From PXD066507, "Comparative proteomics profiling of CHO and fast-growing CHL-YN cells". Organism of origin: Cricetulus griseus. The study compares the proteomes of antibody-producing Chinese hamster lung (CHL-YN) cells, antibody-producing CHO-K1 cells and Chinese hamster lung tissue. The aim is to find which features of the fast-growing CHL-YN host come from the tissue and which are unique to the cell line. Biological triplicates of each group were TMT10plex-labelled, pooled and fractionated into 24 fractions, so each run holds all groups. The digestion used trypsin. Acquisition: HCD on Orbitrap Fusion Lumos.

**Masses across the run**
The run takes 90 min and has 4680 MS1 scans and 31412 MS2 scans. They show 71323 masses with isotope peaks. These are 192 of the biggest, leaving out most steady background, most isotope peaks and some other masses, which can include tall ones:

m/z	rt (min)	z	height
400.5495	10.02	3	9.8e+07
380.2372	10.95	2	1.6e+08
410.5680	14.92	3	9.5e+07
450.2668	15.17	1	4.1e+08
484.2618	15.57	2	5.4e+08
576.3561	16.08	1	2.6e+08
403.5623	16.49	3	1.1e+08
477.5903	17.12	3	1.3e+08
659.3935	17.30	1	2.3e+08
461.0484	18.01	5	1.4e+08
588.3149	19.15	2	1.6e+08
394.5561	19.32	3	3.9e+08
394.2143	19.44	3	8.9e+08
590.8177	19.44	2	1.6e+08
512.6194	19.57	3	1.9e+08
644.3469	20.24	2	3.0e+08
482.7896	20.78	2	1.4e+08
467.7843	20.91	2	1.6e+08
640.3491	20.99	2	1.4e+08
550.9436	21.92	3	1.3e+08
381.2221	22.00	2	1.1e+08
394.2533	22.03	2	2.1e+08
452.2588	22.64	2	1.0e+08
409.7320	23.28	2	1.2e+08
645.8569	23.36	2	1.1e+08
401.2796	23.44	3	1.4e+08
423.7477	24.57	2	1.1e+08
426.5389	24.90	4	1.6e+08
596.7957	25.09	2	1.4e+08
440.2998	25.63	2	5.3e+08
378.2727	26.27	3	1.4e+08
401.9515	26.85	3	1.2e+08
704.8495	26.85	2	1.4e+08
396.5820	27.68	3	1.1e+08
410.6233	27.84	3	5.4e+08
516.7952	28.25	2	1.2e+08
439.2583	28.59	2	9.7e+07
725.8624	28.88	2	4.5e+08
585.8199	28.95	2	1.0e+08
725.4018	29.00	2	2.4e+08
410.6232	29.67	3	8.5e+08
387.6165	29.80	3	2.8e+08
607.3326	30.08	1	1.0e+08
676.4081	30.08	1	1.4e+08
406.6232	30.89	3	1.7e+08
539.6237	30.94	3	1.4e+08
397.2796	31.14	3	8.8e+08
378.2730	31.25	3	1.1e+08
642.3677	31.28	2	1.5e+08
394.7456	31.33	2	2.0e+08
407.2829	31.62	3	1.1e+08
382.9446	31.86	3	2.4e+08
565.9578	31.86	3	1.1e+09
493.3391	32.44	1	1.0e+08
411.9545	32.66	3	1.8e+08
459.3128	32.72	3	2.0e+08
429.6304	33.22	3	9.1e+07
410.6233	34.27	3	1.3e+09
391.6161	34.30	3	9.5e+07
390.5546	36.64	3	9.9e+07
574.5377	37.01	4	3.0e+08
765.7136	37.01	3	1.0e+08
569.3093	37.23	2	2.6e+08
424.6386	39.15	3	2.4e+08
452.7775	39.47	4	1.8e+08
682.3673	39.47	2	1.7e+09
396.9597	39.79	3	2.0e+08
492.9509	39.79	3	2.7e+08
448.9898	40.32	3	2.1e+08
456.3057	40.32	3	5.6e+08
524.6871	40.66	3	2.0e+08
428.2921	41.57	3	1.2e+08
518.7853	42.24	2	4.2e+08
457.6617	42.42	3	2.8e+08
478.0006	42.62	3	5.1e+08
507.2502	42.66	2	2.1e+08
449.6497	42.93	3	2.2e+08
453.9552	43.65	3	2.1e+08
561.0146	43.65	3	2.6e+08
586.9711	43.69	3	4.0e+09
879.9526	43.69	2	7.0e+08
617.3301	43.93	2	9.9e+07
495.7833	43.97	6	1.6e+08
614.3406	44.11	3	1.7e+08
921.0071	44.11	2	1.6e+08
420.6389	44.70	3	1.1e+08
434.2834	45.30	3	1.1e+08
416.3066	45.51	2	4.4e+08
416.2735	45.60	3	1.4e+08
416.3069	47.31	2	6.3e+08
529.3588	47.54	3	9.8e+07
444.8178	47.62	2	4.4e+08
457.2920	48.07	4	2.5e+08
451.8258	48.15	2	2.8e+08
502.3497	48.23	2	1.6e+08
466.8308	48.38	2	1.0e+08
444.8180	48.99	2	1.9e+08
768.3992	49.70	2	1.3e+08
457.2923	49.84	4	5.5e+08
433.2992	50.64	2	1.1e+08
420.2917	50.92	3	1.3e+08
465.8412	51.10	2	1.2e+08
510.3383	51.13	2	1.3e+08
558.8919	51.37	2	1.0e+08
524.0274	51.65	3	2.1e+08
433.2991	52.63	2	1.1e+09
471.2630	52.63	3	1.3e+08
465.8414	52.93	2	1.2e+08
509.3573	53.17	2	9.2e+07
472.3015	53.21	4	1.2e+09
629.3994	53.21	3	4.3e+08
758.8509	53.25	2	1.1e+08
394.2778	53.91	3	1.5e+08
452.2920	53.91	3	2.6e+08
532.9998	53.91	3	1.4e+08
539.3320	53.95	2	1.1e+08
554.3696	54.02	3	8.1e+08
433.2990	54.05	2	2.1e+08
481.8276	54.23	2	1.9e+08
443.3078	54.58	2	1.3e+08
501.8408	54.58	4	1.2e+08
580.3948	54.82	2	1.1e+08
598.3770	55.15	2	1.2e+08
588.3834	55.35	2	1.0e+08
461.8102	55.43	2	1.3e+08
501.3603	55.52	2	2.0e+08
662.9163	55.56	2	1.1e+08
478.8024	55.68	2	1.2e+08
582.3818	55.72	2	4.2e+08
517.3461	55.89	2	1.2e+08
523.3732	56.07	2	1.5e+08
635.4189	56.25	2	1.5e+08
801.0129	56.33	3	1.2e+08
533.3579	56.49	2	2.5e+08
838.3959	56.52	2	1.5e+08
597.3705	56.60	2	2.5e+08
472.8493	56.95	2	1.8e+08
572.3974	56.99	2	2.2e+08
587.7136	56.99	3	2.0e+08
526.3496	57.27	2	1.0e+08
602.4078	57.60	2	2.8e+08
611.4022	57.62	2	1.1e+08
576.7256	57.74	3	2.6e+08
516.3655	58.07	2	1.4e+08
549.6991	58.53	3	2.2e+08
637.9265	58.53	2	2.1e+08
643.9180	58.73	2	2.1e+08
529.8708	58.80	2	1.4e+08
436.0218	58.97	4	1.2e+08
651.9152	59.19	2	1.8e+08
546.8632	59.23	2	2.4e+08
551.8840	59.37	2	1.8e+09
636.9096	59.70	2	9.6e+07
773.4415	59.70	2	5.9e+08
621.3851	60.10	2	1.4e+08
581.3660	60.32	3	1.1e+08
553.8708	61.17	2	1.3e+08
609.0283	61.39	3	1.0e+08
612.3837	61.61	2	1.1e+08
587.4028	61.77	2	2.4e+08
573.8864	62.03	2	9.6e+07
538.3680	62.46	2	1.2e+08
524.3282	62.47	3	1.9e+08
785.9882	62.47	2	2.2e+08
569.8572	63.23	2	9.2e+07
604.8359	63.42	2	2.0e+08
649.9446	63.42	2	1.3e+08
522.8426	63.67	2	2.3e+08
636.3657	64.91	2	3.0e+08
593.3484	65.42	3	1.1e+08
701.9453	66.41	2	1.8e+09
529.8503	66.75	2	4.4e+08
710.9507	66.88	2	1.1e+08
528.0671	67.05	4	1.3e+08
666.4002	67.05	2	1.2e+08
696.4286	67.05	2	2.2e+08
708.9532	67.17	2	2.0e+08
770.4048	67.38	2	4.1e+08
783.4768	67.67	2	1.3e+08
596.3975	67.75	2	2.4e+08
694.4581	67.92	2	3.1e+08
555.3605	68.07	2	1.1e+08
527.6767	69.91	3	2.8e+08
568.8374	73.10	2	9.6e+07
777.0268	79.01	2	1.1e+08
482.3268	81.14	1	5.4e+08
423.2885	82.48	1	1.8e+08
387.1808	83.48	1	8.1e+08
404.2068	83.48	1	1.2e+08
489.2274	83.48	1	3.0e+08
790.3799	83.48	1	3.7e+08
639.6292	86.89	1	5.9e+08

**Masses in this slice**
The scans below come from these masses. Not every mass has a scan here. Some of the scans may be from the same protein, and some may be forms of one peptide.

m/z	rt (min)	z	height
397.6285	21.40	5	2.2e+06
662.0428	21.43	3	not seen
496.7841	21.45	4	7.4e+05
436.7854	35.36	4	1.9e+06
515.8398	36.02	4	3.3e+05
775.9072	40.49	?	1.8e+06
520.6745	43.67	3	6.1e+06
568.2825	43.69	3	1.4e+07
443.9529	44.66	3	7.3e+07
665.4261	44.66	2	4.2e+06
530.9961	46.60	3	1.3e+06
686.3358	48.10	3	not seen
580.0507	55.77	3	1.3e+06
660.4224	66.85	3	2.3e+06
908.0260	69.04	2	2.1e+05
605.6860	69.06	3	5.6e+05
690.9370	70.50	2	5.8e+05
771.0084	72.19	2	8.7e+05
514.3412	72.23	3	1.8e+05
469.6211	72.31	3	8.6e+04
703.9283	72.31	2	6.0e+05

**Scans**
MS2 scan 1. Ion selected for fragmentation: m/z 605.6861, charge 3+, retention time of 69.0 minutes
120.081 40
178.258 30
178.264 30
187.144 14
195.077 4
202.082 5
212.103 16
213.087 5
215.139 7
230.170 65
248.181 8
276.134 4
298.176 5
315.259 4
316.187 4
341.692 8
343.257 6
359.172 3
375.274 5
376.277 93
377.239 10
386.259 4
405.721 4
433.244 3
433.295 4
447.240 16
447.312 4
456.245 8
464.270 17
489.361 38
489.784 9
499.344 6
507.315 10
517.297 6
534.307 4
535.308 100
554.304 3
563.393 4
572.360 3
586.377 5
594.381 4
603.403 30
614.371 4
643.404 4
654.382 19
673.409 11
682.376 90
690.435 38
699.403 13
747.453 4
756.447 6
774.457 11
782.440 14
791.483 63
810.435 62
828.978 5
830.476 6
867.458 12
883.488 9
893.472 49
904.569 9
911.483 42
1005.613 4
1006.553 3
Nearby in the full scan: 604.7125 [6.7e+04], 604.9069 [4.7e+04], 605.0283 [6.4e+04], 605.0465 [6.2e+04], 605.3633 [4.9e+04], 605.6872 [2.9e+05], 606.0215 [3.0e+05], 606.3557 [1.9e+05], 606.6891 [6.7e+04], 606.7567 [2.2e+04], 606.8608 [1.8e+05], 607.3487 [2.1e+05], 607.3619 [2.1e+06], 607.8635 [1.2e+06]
Candidates, best first:
#1 [+229.1629]-FSAFQTITSNIK[+229.1629] - 99%
Source protein: Putative small subunit processome component 20 like protein (H671_1g1908, A0A061IKS1)
Explained peaks:
376.277,y1+
489.361,y2+
603.403,y3+
690.435,y4+
791.483,y5+
904.569,y6+
1005.613,y7+
377.239,b1+
464.270,b2+
535.308,b3+
682.376,b4+
810.435,b5+
911.483,b6+
586.377,y3-NH3+
673.409,y4-NH3+
774.457,y5-NH3+
517.297,b3-H2O+
893.472,b6-H2O+
1006.553,b7-H2O+
507.315,a3+
654.382,a4+
782.440,a5+
883.488,a6+
187.144,int TI-CO
202.082,int SN
215.139,int TI
276.134,int FQ
298.176,int TIT-H2O
316.187,int TIT
120.081,immonium F
230.170,intact tag

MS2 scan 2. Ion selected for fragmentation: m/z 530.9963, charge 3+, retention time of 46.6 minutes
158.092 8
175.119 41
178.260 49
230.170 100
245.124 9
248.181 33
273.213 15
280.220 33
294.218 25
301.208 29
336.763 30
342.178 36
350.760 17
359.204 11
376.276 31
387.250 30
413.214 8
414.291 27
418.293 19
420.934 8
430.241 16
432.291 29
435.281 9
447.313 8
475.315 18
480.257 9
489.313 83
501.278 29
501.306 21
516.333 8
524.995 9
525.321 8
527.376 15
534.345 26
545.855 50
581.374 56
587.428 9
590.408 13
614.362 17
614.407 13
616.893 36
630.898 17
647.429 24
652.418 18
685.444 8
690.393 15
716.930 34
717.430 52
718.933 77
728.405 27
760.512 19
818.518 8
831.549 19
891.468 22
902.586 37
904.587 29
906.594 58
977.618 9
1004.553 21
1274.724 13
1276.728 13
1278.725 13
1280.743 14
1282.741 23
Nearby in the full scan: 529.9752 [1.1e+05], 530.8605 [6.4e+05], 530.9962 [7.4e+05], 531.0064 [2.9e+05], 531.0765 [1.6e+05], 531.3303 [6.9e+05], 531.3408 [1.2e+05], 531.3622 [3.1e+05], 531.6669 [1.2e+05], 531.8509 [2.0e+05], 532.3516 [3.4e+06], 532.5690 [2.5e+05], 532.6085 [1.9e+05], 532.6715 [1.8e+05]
Candidates, best first:
#1 [+229.1629]-K[+229.1629]LYNIAAPSR - 99%
Source protein: Lysophosphatidylserine lipase ABHD12 (Abhd12, A0A8C2M3R2)
Explained peaks:
175.119,y1+
359.204,y3+
430.241,y4+
501.278,y5+
614.362,y6+
728.405,y7+
891.468,y8+
1004.553,y9+
587.428,b1+
294.218,b1++
350.760,b2++
432.291,b3++
977.618,b4+
489.313,b4++
545.855,b5++
581.374,b6++
616.893,b7++
158.092,y1-NH3+
245.124,y2-NH3+
342.178,y3-NH3+
413.214,y4-NH3+
524.995,parent-H2O+++
525.321,parent-NH3+++
230.170,intact tag

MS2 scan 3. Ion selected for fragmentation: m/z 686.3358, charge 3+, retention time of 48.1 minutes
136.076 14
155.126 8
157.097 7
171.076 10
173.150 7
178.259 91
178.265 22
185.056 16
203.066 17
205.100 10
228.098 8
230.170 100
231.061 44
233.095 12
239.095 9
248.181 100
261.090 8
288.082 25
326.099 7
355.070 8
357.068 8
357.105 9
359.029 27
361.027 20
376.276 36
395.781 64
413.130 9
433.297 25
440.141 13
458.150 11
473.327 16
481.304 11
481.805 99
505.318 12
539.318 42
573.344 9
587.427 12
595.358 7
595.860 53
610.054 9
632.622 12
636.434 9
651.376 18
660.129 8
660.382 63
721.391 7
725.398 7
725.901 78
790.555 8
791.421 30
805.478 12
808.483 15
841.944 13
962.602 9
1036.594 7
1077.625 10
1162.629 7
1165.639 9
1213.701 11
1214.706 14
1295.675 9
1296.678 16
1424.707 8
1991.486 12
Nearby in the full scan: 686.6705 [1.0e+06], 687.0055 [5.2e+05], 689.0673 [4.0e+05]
Candidates, best first:
#1 DDGSTMMEIDGDK[+229.1629]GK[+229.1629] - 99%
Source protein: Actin-like protein 6A (Actl6a, G3I1D2)
Explained peaks:
376.276,y1+
433.297,y2+
790.555,y3+
395.781,y3++
962.602,y5+
481.805,y5++
1077.625,y6+
539.318,y6++
595.860,y7++
660.382,y8++
725.901,y9++
791.421,y10++
841.944,y11++
231.061,b2+
288.082,b3+
651.376,y8-H2O++
357.105,b4-H2O+
458.150,b5-H2O+
203.066,a2+
205.100,int TM-CO
233.095,int TM
261.090,int ME
230.170,intact tag

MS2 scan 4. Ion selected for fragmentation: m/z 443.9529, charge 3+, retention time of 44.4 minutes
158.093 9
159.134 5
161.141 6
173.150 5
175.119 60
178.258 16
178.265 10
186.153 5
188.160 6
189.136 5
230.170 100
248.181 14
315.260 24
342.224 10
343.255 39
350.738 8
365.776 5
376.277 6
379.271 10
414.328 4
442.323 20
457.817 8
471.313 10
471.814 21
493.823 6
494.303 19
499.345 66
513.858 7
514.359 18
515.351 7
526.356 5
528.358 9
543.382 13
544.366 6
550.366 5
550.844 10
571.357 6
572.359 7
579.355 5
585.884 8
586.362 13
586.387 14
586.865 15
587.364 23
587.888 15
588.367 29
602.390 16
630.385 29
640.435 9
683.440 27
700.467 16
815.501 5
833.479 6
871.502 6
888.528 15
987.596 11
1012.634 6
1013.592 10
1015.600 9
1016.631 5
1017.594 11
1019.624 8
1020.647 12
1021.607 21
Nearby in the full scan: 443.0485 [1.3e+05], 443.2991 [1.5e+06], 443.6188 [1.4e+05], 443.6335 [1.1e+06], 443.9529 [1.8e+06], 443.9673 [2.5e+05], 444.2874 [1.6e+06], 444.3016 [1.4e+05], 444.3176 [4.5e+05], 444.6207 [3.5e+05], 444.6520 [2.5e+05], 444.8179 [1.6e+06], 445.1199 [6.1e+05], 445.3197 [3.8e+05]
Candidates, best first:
#1 [+229.1629]-LVGMPAK[+229.1629]R - 99%
Source protein: Stress-70 protein, mitochondrial (HSPA9, O35501)
Explained peaks:
175.119,y1+
700.467,y4+
350.738,y4++
888.528,y6+
987.596,y7+
494.303,y7++
343.255,b1+
442.323,b2+
499.345,b3+
630.385,b4+
158.093,y1-NH3+
515.351,y2-NH3+
586.387,y3-NH3+
683.440,y4-NH3+
342.224,y4-NH3++
871.502,y6-NH3+
315.260,a1+
414.328,a2+
602.390,a4+
526.356,int PAK[+229.1629]
230.170,intact tag

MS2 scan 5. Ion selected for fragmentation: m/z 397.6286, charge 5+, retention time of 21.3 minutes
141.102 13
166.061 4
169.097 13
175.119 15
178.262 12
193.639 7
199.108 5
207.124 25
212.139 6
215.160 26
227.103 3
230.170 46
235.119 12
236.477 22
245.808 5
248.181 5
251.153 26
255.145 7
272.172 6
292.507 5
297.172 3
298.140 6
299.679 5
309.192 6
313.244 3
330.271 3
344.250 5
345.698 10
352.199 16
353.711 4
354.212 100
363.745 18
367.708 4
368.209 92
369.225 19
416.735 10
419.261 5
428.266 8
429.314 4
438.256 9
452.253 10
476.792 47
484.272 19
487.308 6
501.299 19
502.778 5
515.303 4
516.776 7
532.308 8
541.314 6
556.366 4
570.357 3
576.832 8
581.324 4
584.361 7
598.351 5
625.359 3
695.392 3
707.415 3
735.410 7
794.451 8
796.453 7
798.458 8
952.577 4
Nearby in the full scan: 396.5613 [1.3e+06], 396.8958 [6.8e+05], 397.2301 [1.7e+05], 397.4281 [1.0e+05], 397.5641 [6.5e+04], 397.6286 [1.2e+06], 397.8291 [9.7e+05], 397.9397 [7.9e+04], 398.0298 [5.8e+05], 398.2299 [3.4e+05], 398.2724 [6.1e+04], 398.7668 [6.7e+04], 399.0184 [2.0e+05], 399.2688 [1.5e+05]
Candidates, best first:
#1 [+229.1629]-RDPHPAEPEK[+229.1629]PPR - 99%
Source protein: Myelin expression factor 2 (A0A8C2N461)
Explained peaks:
175.119,y1+
272.172,y2+
369.225,y3+
363.745,y4++
428.266,y5++
952.577,y6+
476.792,y6++
541.314,y7++
576.832,y8++
625.359,y9++
193.639,b1++
501.299,b2+
251.153,b2++
598.351,b3+
299.679,b3++
735.410,b4+
368.209,b4++
245.808,b4+++
416.735,b5++
452.253,b6++
516.776,b7++
255.145,y2-NH3+
352.199,y3-NH3+
419.261,y5-H2O++
532.308,y7-H2O++
484.272,b2-NH3+
581.324,b3-NH3+
570.357,a3+
707.415,a4+
141.102,int PA-CO
169.097,int PA
199.108,int EP-CO
207.124,int PH-CO
227.103,int EP
235.119,int PH
298.140,int PAE
487.308,int EK[+229.1629]
584.361,int PEK[+229.1629]
230.170,intact tag

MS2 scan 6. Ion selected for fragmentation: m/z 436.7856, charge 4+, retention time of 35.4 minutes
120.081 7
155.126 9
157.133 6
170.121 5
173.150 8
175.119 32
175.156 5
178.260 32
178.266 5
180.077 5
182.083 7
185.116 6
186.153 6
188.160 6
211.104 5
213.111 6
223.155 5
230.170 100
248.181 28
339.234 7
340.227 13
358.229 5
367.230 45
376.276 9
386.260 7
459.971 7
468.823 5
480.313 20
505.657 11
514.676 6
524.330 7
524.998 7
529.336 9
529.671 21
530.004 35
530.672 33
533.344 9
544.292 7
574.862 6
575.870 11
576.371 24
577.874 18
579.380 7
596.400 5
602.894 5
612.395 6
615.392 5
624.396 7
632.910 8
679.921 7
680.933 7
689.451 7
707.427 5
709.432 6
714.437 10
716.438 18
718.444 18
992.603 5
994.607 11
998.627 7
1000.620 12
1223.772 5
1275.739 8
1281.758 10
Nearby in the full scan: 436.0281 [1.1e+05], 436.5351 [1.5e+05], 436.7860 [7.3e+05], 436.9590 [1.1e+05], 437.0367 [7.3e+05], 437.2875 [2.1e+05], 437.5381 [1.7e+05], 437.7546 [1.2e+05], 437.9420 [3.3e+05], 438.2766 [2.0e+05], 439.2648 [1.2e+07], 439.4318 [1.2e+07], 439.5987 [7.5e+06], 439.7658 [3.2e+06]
Candidates, best first:
#1 [+229.1629]-HIVK[+229.1629]EFK[+229.1629]R - 99%
Source protein: Stress-70 protein, mitochondrial (HSPA9, O35501)
Explained peaks:
175.119,y1+
340.227,y3++
632.910,y6++
689.451,y7++
459.971,y7+++
367.230,b1+
480.313,b2+
579.380,b3+
468.823,b4++
533.344,b5++
574.862,y5-NH3++
624.396,y6-NH3++
680.933,y7-NH3++
339.234,a1+
120.081,immonium F
230.170,intact tag

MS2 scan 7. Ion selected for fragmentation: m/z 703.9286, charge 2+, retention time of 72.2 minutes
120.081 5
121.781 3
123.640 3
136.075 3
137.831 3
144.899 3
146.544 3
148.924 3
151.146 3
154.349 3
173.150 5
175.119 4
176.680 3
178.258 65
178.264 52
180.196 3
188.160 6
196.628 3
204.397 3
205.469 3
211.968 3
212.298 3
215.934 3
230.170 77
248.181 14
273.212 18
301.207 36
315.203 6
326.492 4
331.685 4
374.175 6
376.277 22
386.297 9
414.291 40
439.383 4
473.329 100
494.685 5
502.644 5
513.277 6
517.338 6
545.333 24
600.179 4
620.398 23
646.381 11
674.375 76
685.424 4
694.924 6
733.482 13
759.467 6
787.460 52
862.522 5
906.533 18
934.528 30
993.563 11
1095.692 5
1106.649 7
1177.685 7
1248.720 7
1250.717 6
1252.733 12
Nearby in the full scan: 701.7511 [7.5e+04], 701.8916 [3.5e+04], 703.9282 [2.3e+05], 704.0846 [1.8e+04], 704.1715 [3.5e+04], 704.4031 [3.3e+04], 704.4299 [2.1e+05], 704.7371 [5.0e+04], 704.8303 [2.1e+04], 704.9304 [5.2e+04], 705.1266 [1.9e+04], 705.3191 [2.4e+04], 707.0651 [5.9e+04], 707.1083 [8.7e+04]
Candidates, best first:
#1 [+229.1629]-ALMELFPK[+229.1629] - 99%
Source protein: Putative small subunit processome component 20 like protein (H671_1g1908, A0A061IKS1)
Explained peaks:
376.277,y1+
473.329,y2+
620.398,y3+
733.482,y4+
862.522,y5+
993.563,y6+
1106.649,y7+
301.207,b1+
414.291,b2+
545.333,b3+
674.375,b4+
787.460,b5+
934.528,b6+
273.212,a1+
386.297,a2+
517.338,a3+
646.381,a4+
759.467,a5+
906.533,a6+
694.924,parent-H2O++
374.175,int LME
120.081,immonium F
230.170,intact tag

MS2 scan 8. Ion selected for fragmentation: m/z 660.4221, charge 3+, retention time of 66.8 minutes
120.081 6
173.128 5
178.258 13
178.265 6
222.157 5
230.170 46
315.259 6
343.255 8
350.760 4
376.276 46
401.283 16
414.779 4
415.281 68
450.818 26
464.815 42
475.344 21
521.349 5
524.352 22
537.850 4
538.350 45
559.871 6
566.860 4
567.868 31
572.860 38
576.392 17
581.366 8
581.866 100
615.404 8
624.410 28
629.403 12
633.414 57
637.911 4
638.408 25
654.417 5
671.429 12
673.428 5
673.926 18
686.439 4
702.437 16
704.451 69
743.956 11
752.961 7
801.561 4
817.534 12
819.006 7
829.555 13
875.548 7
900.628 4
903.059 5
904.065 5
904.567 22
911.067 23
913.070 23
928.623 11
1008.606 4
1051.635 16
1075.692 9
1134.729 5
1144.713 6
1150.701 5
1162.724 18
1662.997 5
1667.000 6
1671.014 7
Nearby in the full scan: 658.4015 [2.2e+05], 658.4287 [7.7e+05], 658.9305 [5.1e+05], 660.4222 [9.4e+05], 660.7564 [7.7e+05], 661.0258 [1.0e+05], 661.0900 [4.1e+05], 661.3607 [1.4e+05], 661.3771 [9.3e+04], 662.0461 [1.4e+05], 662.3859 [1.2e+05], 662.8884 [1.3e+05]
Candidates, best first:
#1 [+229.1629]-LK[+229.1629]EVFSIAGTVK[+229.1629] - 99%
Source protein: Myelin expression factor 2 (A0A8C2N461)
Explained peaks:
376.276,y1+
475.344,y2+
576.392,y3+
633.414,y4+
704.451,y5+
817.534,y6+
904.567,y7+
1051.635,y8+
1150.701,y9+
819.006,y11++
343.255,b1+
350.760,b2++
829.555,b3+
415.281,b3++
928.623,b4+
464.815,b4++
1075.692,b5+
538.350,b5++
1162.724,b6+
581.866,b6++
638.408,b7++
673.926,b8++
702.437,b9++
752.961,b10++
615.404,y4-H2O+
686.439,y5-H2O+
1144.713,b6-H2O+
572.860,b6-H2O++
629.403,b7-H2O++
743.956,b10-H2O++
315.259,a1+
801.561,a3+
900.628,a4+
1134.729,a6+
654.417,parent-H2O+++
120.081,immonium F
230.170,intact tag

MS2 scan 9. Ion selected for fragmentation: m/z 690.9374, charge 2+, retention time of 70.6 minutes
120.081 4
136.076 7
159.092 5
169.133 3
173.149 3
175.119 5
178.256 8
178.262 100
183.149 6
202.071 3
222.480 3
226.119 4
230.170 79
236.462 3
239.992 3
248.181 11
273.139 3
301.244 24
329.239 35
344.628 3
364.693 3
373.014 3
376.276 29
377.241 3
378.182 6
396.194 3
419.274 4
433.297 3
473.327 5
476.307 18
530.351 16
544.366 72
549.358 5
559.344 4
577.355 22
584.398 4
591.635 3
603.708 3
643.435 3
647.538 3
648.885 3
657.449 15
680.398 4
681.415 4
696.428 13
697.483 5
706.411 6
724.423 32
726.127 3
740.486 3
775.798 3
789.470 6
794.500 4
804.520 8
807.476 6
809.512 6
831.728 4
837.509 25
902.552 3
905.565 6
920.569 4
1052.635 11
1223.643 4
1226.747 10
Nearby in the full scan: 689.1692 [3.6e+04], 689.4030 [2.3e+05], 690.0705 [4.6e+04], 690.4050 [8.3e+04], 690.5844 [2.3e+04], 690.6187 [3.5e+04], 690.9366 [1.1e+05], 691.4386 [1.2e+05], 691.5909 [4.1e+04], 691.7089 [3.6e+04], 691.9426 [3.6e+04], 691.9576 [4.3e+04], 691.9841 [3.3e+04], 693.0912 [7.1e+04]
Candidates, best first:
#1 [+229.1629]-VFTFLPAK[+229.1629] - 99%
Source protein: F-box only protein 22 (Fbxo22, G3H0C8)
Explained peaks:
376.276,y1+
544.366,y3+
657.449,y4+
804.520,y5+
905.565,y6+
1052.635,y7+
329.239,b1+
476.307,b2+
577.355,b3+
724.423,b4+
837.509,b5+
559.344,b3-H2O+
706.411,b4-H2O+
301.244,a1+
549.358,a3+
696.428,a4+
809.512,a5+
378.182,int FTF-H2O
396.194,int FTF
120.081,immonium F
230.170,intact tag

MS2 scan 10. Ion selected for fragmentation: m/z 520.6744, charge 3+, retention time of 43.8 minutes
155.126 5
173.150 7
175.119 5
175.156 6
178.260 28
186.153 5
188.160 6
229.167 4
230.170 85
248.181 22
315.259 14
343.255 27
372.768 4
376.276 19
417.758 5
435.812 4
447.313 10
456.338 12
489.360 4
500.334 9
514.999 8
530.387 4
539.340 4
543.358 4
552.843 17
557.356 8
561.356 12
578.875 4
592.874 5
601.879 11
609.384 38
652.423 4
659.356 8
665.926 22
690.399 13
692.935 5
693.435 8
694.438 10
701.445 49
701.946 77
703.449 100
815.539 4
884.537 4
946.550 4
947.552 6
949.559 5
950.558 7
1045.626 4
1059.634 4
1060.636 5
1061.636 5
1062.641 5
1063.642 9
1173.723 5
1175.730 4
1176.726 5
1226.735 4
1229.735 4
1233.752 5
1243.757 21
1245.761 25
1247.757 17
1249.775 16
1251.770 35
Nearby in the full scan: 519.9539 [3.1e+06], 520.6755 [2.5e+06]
Candidates, best first:
#1 [+229.1629]-LLGK[+229.1629]ENAK[+229.1629] - 99%
Source protein: Mitochondrial import receptor subunit TOM70 (A0A8C2L7S6)
Explained peaks:
376.276,y1+
447.313,y2+
561.356,y3+
690.399,y4+
552.843,y6++
609.384,y7++
343.255,b1+
456.338,b2+
435.812,b4++
500.334,b5++
557.356,b6++
592.874,b7++
315.259,a1+
514.999,parent-NH3+++
230.170,intact tag

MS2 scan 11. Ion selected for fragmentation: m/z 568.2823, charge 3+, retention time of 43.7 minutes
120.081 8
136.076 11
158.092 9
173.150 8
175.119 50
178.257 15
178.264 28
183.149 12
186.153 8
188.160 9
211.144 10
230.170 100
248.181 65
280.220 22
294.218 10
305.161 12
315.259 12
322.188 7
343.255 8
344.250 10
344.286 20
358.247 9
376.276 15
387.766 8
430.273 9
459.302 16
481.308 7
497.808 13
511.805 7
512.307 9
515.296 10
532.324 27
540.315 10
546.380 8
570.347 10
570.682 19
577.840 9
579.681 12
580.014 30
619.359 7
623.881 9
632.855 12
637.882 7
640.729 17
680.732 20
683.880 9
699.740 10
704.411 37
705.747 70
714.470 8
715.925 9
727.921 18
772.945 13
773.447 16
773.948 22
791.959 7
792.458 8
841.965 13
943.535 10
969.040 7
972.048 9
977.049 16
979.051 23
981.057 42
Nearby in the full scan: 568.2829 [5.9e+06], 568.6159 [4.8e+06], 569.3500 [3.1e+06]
Candidates, best first: not identified

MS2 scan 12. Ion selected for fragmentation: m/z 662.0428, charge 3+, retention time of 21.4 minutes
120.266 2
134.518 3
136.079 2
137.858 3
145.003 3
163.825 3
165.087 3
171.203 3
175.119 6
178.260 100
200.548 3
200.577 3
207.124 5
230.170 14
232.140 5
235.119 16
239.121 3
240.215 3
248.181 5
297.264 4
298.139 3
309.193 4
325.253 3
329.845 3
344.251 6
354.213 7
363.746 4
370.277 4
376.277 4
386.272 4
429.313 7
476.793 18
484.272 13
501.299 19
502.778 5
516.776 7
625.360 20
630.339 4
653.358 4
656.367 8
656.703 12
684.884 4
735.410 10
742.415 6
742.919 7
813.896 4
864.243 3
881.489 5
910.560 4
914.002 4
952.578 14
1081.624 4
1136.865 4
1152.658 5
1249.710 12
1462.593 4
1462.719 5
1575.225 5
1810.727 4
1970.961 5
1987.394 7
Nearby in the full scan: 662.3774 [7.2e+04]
Same neutral mass as scan 5, at another charge and at about the same time. The peaks in common include that scan's b2+, b4+, b7++, y1+, y4++, y6+, y6++ and y9++.
Candidates, best first:
#1 [+229.1629]-RDPHPAEPEK[+229.1629]PPR - 99%
Source protein: Myelin expression factor 2 (A0A8C2N461)
Explained peaks:
175.119,y1+
363.746,y4++
952.578,y6+
476.793,y6++
1081.624,y7+
1152.658,y8+
1249.710,y9+
625.360,y9++
742.415,y11++
386.272,b1+
501.299,b2+
735.410,b4+
516.776,b7++
684.884,y10-H2O++
484.272,b2-NH3+
656.367,parent-NH3+++
298.139,int PAE
881.489,int PAEPEK[+229.1629]
230.170,intact tag
656.703,parent-NH3+++ M+1
742.919,y11++ M+1

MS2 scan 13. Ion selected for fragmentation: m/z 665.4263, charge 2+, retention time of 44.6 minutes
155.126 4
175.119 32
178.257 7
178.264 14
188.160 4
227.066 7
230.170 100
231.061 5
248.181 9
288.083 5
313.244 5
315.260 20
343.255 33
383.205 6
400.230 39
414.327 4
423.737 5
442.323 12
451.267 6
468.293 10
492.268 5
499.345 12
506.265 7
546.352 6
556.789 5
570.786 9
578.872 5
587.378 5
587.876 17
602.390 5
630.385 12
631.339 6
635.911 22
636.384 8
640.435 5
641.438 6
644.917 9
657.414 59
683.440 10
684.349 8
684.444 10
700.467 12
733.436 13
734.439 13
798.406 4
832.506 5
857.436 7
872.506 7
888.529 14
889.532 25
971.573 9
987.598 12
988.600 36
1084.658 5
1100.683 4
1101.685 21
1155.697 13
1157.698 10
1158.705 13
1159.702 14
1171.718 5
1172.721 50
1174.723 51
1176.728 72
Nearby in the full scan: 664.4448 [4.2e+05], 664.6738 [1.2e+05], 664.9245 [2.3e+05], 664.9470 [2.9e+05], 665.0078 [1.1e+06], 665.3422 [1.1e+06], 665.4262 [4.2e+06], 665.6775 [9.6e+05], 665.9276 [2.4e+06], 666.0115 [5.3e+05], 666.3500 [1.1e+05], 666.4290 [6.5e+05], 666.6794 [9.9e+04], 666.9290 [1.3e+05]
Same neutral mass as scan 4, at another charge and at about the same time. Recurring here: that scan's b1+, b2+, b3+, b4+, y1+, y4+, y6+ and y7+.
Candidates, best first:
#1 [+229.1629]-LVGMPAK[+229.1629]R - 95%
Source protein: Stress-70 protein, mitochondrial (HSPA9, O35501)
Explained peaks:
175.119,y1+
700.467,y4+
888.529,y6+
987.598,y7+
343.255,b1+
442.323,b2+
499.345,b3+
630.385,b4+
683.440,y4-NH3+
315.260,a1+
414.327,a2+
602.390,a4+
230.170,intact tag

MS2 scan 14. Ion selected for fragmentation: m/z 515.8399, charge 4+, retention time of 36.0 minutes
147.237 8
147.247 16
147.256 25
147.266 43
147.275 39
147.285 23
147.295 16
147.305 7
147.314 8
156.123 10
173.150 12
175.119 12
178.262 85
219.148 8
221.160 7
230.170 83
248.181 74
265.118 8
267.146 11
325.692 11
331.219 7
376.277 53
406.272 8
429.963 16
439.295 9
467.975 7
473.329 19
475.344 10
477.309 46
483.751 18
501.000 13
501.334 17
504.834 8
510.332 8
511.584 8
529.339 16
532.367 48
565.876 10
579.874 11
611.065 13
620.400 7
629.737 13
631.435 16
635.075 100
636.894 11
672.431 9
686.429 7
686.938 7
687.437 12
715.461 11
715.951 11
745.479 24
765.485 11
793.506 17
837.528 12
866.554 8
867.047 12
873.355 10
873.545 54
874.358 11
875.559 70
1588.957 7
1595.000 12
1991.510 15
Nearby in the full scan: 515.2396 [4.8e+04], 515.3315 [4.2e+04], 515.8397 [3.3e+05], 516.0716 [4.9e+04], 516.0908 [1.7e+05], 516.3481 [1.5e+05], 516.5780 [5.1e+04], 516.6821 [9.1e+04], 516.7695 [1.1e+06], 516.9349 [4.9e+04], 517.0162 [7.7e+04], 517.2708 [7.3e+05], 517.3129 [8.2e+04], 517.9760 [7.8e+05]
Candidates, best first:
#1 [+229.1629]-TK[+229.1629]GNK[+229.1629]VNVGVK[+229.1629] - 99%
Source protein: Calponin (Cnn1, A0A8C2MX08)
Explained peaks:
376.277,y1+
475.344,y2+
532.367,y3+
631.435,y4+
745.479,y5+
686.938,y9++
331.219,b1+
406.272,b5+++
439.295,b6+++
715.461,b7++
477.309,b7+++
510.332,b8+++
793.506,b9++
529.339,b9+++
511.584,parent-NH3++++
230.170,intact tag
687.437,y9++ M+1

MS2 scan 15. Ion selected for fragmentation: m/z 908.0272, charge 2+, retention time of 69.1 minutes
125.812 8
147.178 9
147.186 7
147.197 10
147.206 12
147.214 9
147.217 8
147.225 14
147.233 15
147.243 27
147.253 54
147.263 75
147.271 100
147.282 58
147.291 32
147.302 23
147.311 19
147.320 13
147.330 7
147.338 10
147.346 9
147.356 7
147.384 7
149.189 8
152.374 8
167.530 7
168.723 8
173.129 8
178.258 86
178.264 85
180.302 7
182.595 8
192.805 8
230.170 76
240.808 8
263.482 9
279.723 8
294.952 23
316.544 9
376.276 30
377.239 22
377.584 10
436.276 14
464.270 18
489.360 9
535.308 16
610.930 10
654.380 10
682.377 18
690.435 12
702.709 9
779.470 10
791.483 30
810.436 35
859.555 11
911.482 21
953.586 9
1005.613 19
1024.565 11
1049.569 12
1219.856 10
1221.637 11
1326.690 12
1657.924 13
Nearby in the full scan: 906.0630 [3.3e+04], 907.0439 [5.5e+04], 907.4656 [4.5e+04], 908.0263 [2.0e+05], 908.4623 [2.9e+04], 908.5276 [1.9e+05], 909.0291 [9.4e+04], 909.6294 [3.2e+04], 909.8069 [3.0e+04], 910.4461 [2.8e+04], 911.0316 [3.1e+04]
The same neutral mass as scan 1, at another charge and at about the same time. Shared peaks include scan 1's b4+, b5+, b6+, y1+, y2+, y4+, y5+ and y7+.
Candidates, best first:
#1 [+229.1629]-FSAFQTITSNIK[+229.1629] - 99%
Source protein: Putative small subunit processome component 20 like protein (H671_1g1908, A0A061IKS1)
Explained peaks:
376.276,y1+
489.360,y2+
690.435,y4+
791.483,y5+
1005.613,y7+
377.239,b1+
464.270,b2+
535.308,b3+
682.377,b4+
810.436,b5+
911.482,b6+
1024.565,b7+
1326.690,b10+
436.276,a2+
654.380,a4+
230.170,intact tag

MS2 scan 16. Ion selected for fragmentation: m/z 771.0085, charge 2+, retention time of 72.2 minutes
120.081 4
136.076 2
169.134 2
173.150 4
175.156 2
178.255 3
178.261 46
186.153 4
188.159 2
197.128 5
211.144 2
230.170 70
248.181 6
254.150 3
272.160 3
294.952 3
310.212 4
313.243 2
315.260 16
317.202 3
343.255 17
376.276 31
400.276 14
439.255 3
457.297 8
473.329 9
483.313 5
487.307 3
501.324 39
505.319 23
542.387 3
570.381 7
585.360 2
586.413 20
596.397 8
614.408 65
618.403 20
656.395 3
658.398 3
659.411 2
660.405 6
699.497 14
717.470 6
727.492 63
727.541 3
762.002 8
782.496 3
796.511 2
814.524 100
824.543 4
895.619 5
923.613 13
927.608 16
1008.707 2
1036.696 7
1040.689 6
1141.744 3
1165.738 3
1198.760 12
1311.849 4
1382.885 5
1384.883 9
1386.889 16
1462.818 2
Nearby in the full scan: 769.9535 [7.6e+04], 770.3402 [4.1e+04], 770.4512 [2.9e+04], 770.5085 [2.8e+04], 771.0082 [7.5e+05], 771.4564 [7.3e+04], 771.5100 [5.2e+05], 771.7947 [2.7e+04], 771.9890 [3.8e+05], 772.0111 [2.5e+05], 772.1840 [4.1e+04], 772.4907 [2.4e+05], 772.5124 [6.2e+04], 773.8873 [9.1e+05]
Candidates, best first:
#1 [+229.1629]-LGTLLPVIEK[+229.1629] - 99%
Source protein: Putative small subunit processome component 20 like protein (H671_1g1908, A0A061IKS1)
Explained peaks:
376.276,y1+
505.319,y2+
618.403,y3+
717.470,y4+
814.524,y5+
927.608,y6+
1040.689,y7+
1141.744,y8+
1198.760,y9+
343.255,b1+
400.276,b2+
501.324,b3+
614.408,b4+
727.492,b5+
824.543,b6+
923.613,b7+
1036.696,b8+
1165.738,b9+
487.307,y2-H2O+
796.511,y5-H2O+
483.313,b3-H2O+
596.397,b4-H2O+
315.260,a1+
473.329,a3+
586.413,a4+
699.497,a5+
895.619,a7+
1008.707,a8+
762.002,parent-H2O++
169.134,int PV-CO
197.128,int PV
211.144,int LP
254.150,int GTL-H2O
272.160,int GTL
310.212,int LPV
439.255,int PVIE
230.170,intact tag

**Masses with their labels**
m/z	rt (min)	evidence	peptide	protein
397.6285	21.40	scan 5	[+229.1629]-RDPHPAEPEK[+229.1629]PPR	Myelin expression factor 2 (A0A8C2N461)
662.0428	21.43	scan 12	[+229.1629]-RDPHPAEPEK[+229.1629]PPR	Myelin expression factor 2 (A0A8C2N461)
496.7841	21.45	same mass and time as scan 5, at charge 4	[+229.1629]-RDPHPAEPEK[+229.1629]PPR	Myelin expression factor 2 (A0A8C2N461)
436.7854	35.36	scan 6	[+229.1629]-HIVK[+229.1629]EFK[+229.1629]R	HSPA9
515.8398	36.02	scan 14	[+229.1629]-TK[+229.1629]GNK[+229.1629]VNVGVK[+229.1629]	Cnn1
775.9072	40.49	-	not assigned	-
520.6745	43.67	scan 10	[+229.1629]-LLGK[+229.1629]ENAK[+229.1629]	Mitochondrial import receptor subunit TOM70 (A0A8C2L7S6)
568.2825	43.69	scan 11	not assigned	-
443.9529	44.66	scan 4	[+229.1629]-LVGMPAK[+229.1629]R	HSPA9
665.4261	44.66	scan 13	[+229.1629]-LVGMPAK[+229.1629]R	HSPA9
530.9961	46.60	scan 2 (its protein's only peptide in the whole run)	[+229.1629]-K[+229.1629]LYNIAAPSR	Abhd12 (rests on one peptide)
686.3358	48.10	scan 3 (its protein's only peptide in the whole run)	DDGSTMMEIDGDK[+229.1629]GK[+229.1629]	Actl6a (rests on one peptide)
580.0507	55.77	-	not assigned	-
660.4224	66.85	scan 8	[+229.1629]-LK[+229.1629]EVFSIAGTVK[+229.1629]	Myelin expression factor 2 (A0A8C2N461)
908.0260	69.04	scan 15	[+229.1629]-FSAFQTITSNIK[+229.1629]	Putative small subunit processome component 20 like protein (A0A061IKS1)
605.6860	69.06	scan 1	[+229.1629]-FSAFQTITSNIK[+229.1629]	Putative small subunit processome component 20 like protein (A0A061IKS1)
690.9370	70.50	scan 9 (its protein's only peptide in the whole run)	[+229.1629]-VFTFLPAK[+229.1629]	Fbxo22 (rests on one peptide)
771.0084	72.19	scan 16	[+229.1629]-LGTLLPVIEK[+229.1629]	Putative small subunit processome component 20 like protein (A0A061IKS1)
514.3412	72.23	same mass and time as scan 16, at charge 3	[+229.1629]-LGTLLPVIEK[+229.1629]	Putative small subunit processome component 20 like protein (A0A061IKS1)
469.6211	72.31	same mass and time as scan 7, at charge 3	[+229.1629]-ALMELFPK[+229.1629]	Putative small subunit processome component 20 like protein (A0A061IKS1)
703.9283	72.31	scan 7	[+229.1629]-ALMELFPK[+229.1629]	Putative small subunit processome component 20 like protein (A0A061IKS1)

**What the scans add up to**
- Scans 1, 7, 15 and 16: 3 peptides of Putative small subunit processome component 20 like protein (H671_1g1908, A0A061IKS1). These scans cover residues 626-633, 1457-1468 and 2408-2417 of its 2793 residues.
- Scans 4, 6 and 13: 2 peptides of Stress-70 protein, mitochondrial (HSPA9, O35501). These scans cover residues 100-107 and 285-292 of its 679 residues.
- Scans 5, 8 and 12: 2 peptides of Myelin expression factor 2 (A0A8C2N461). These scans cover residues 25-37 and 245-256 of its 596 residues.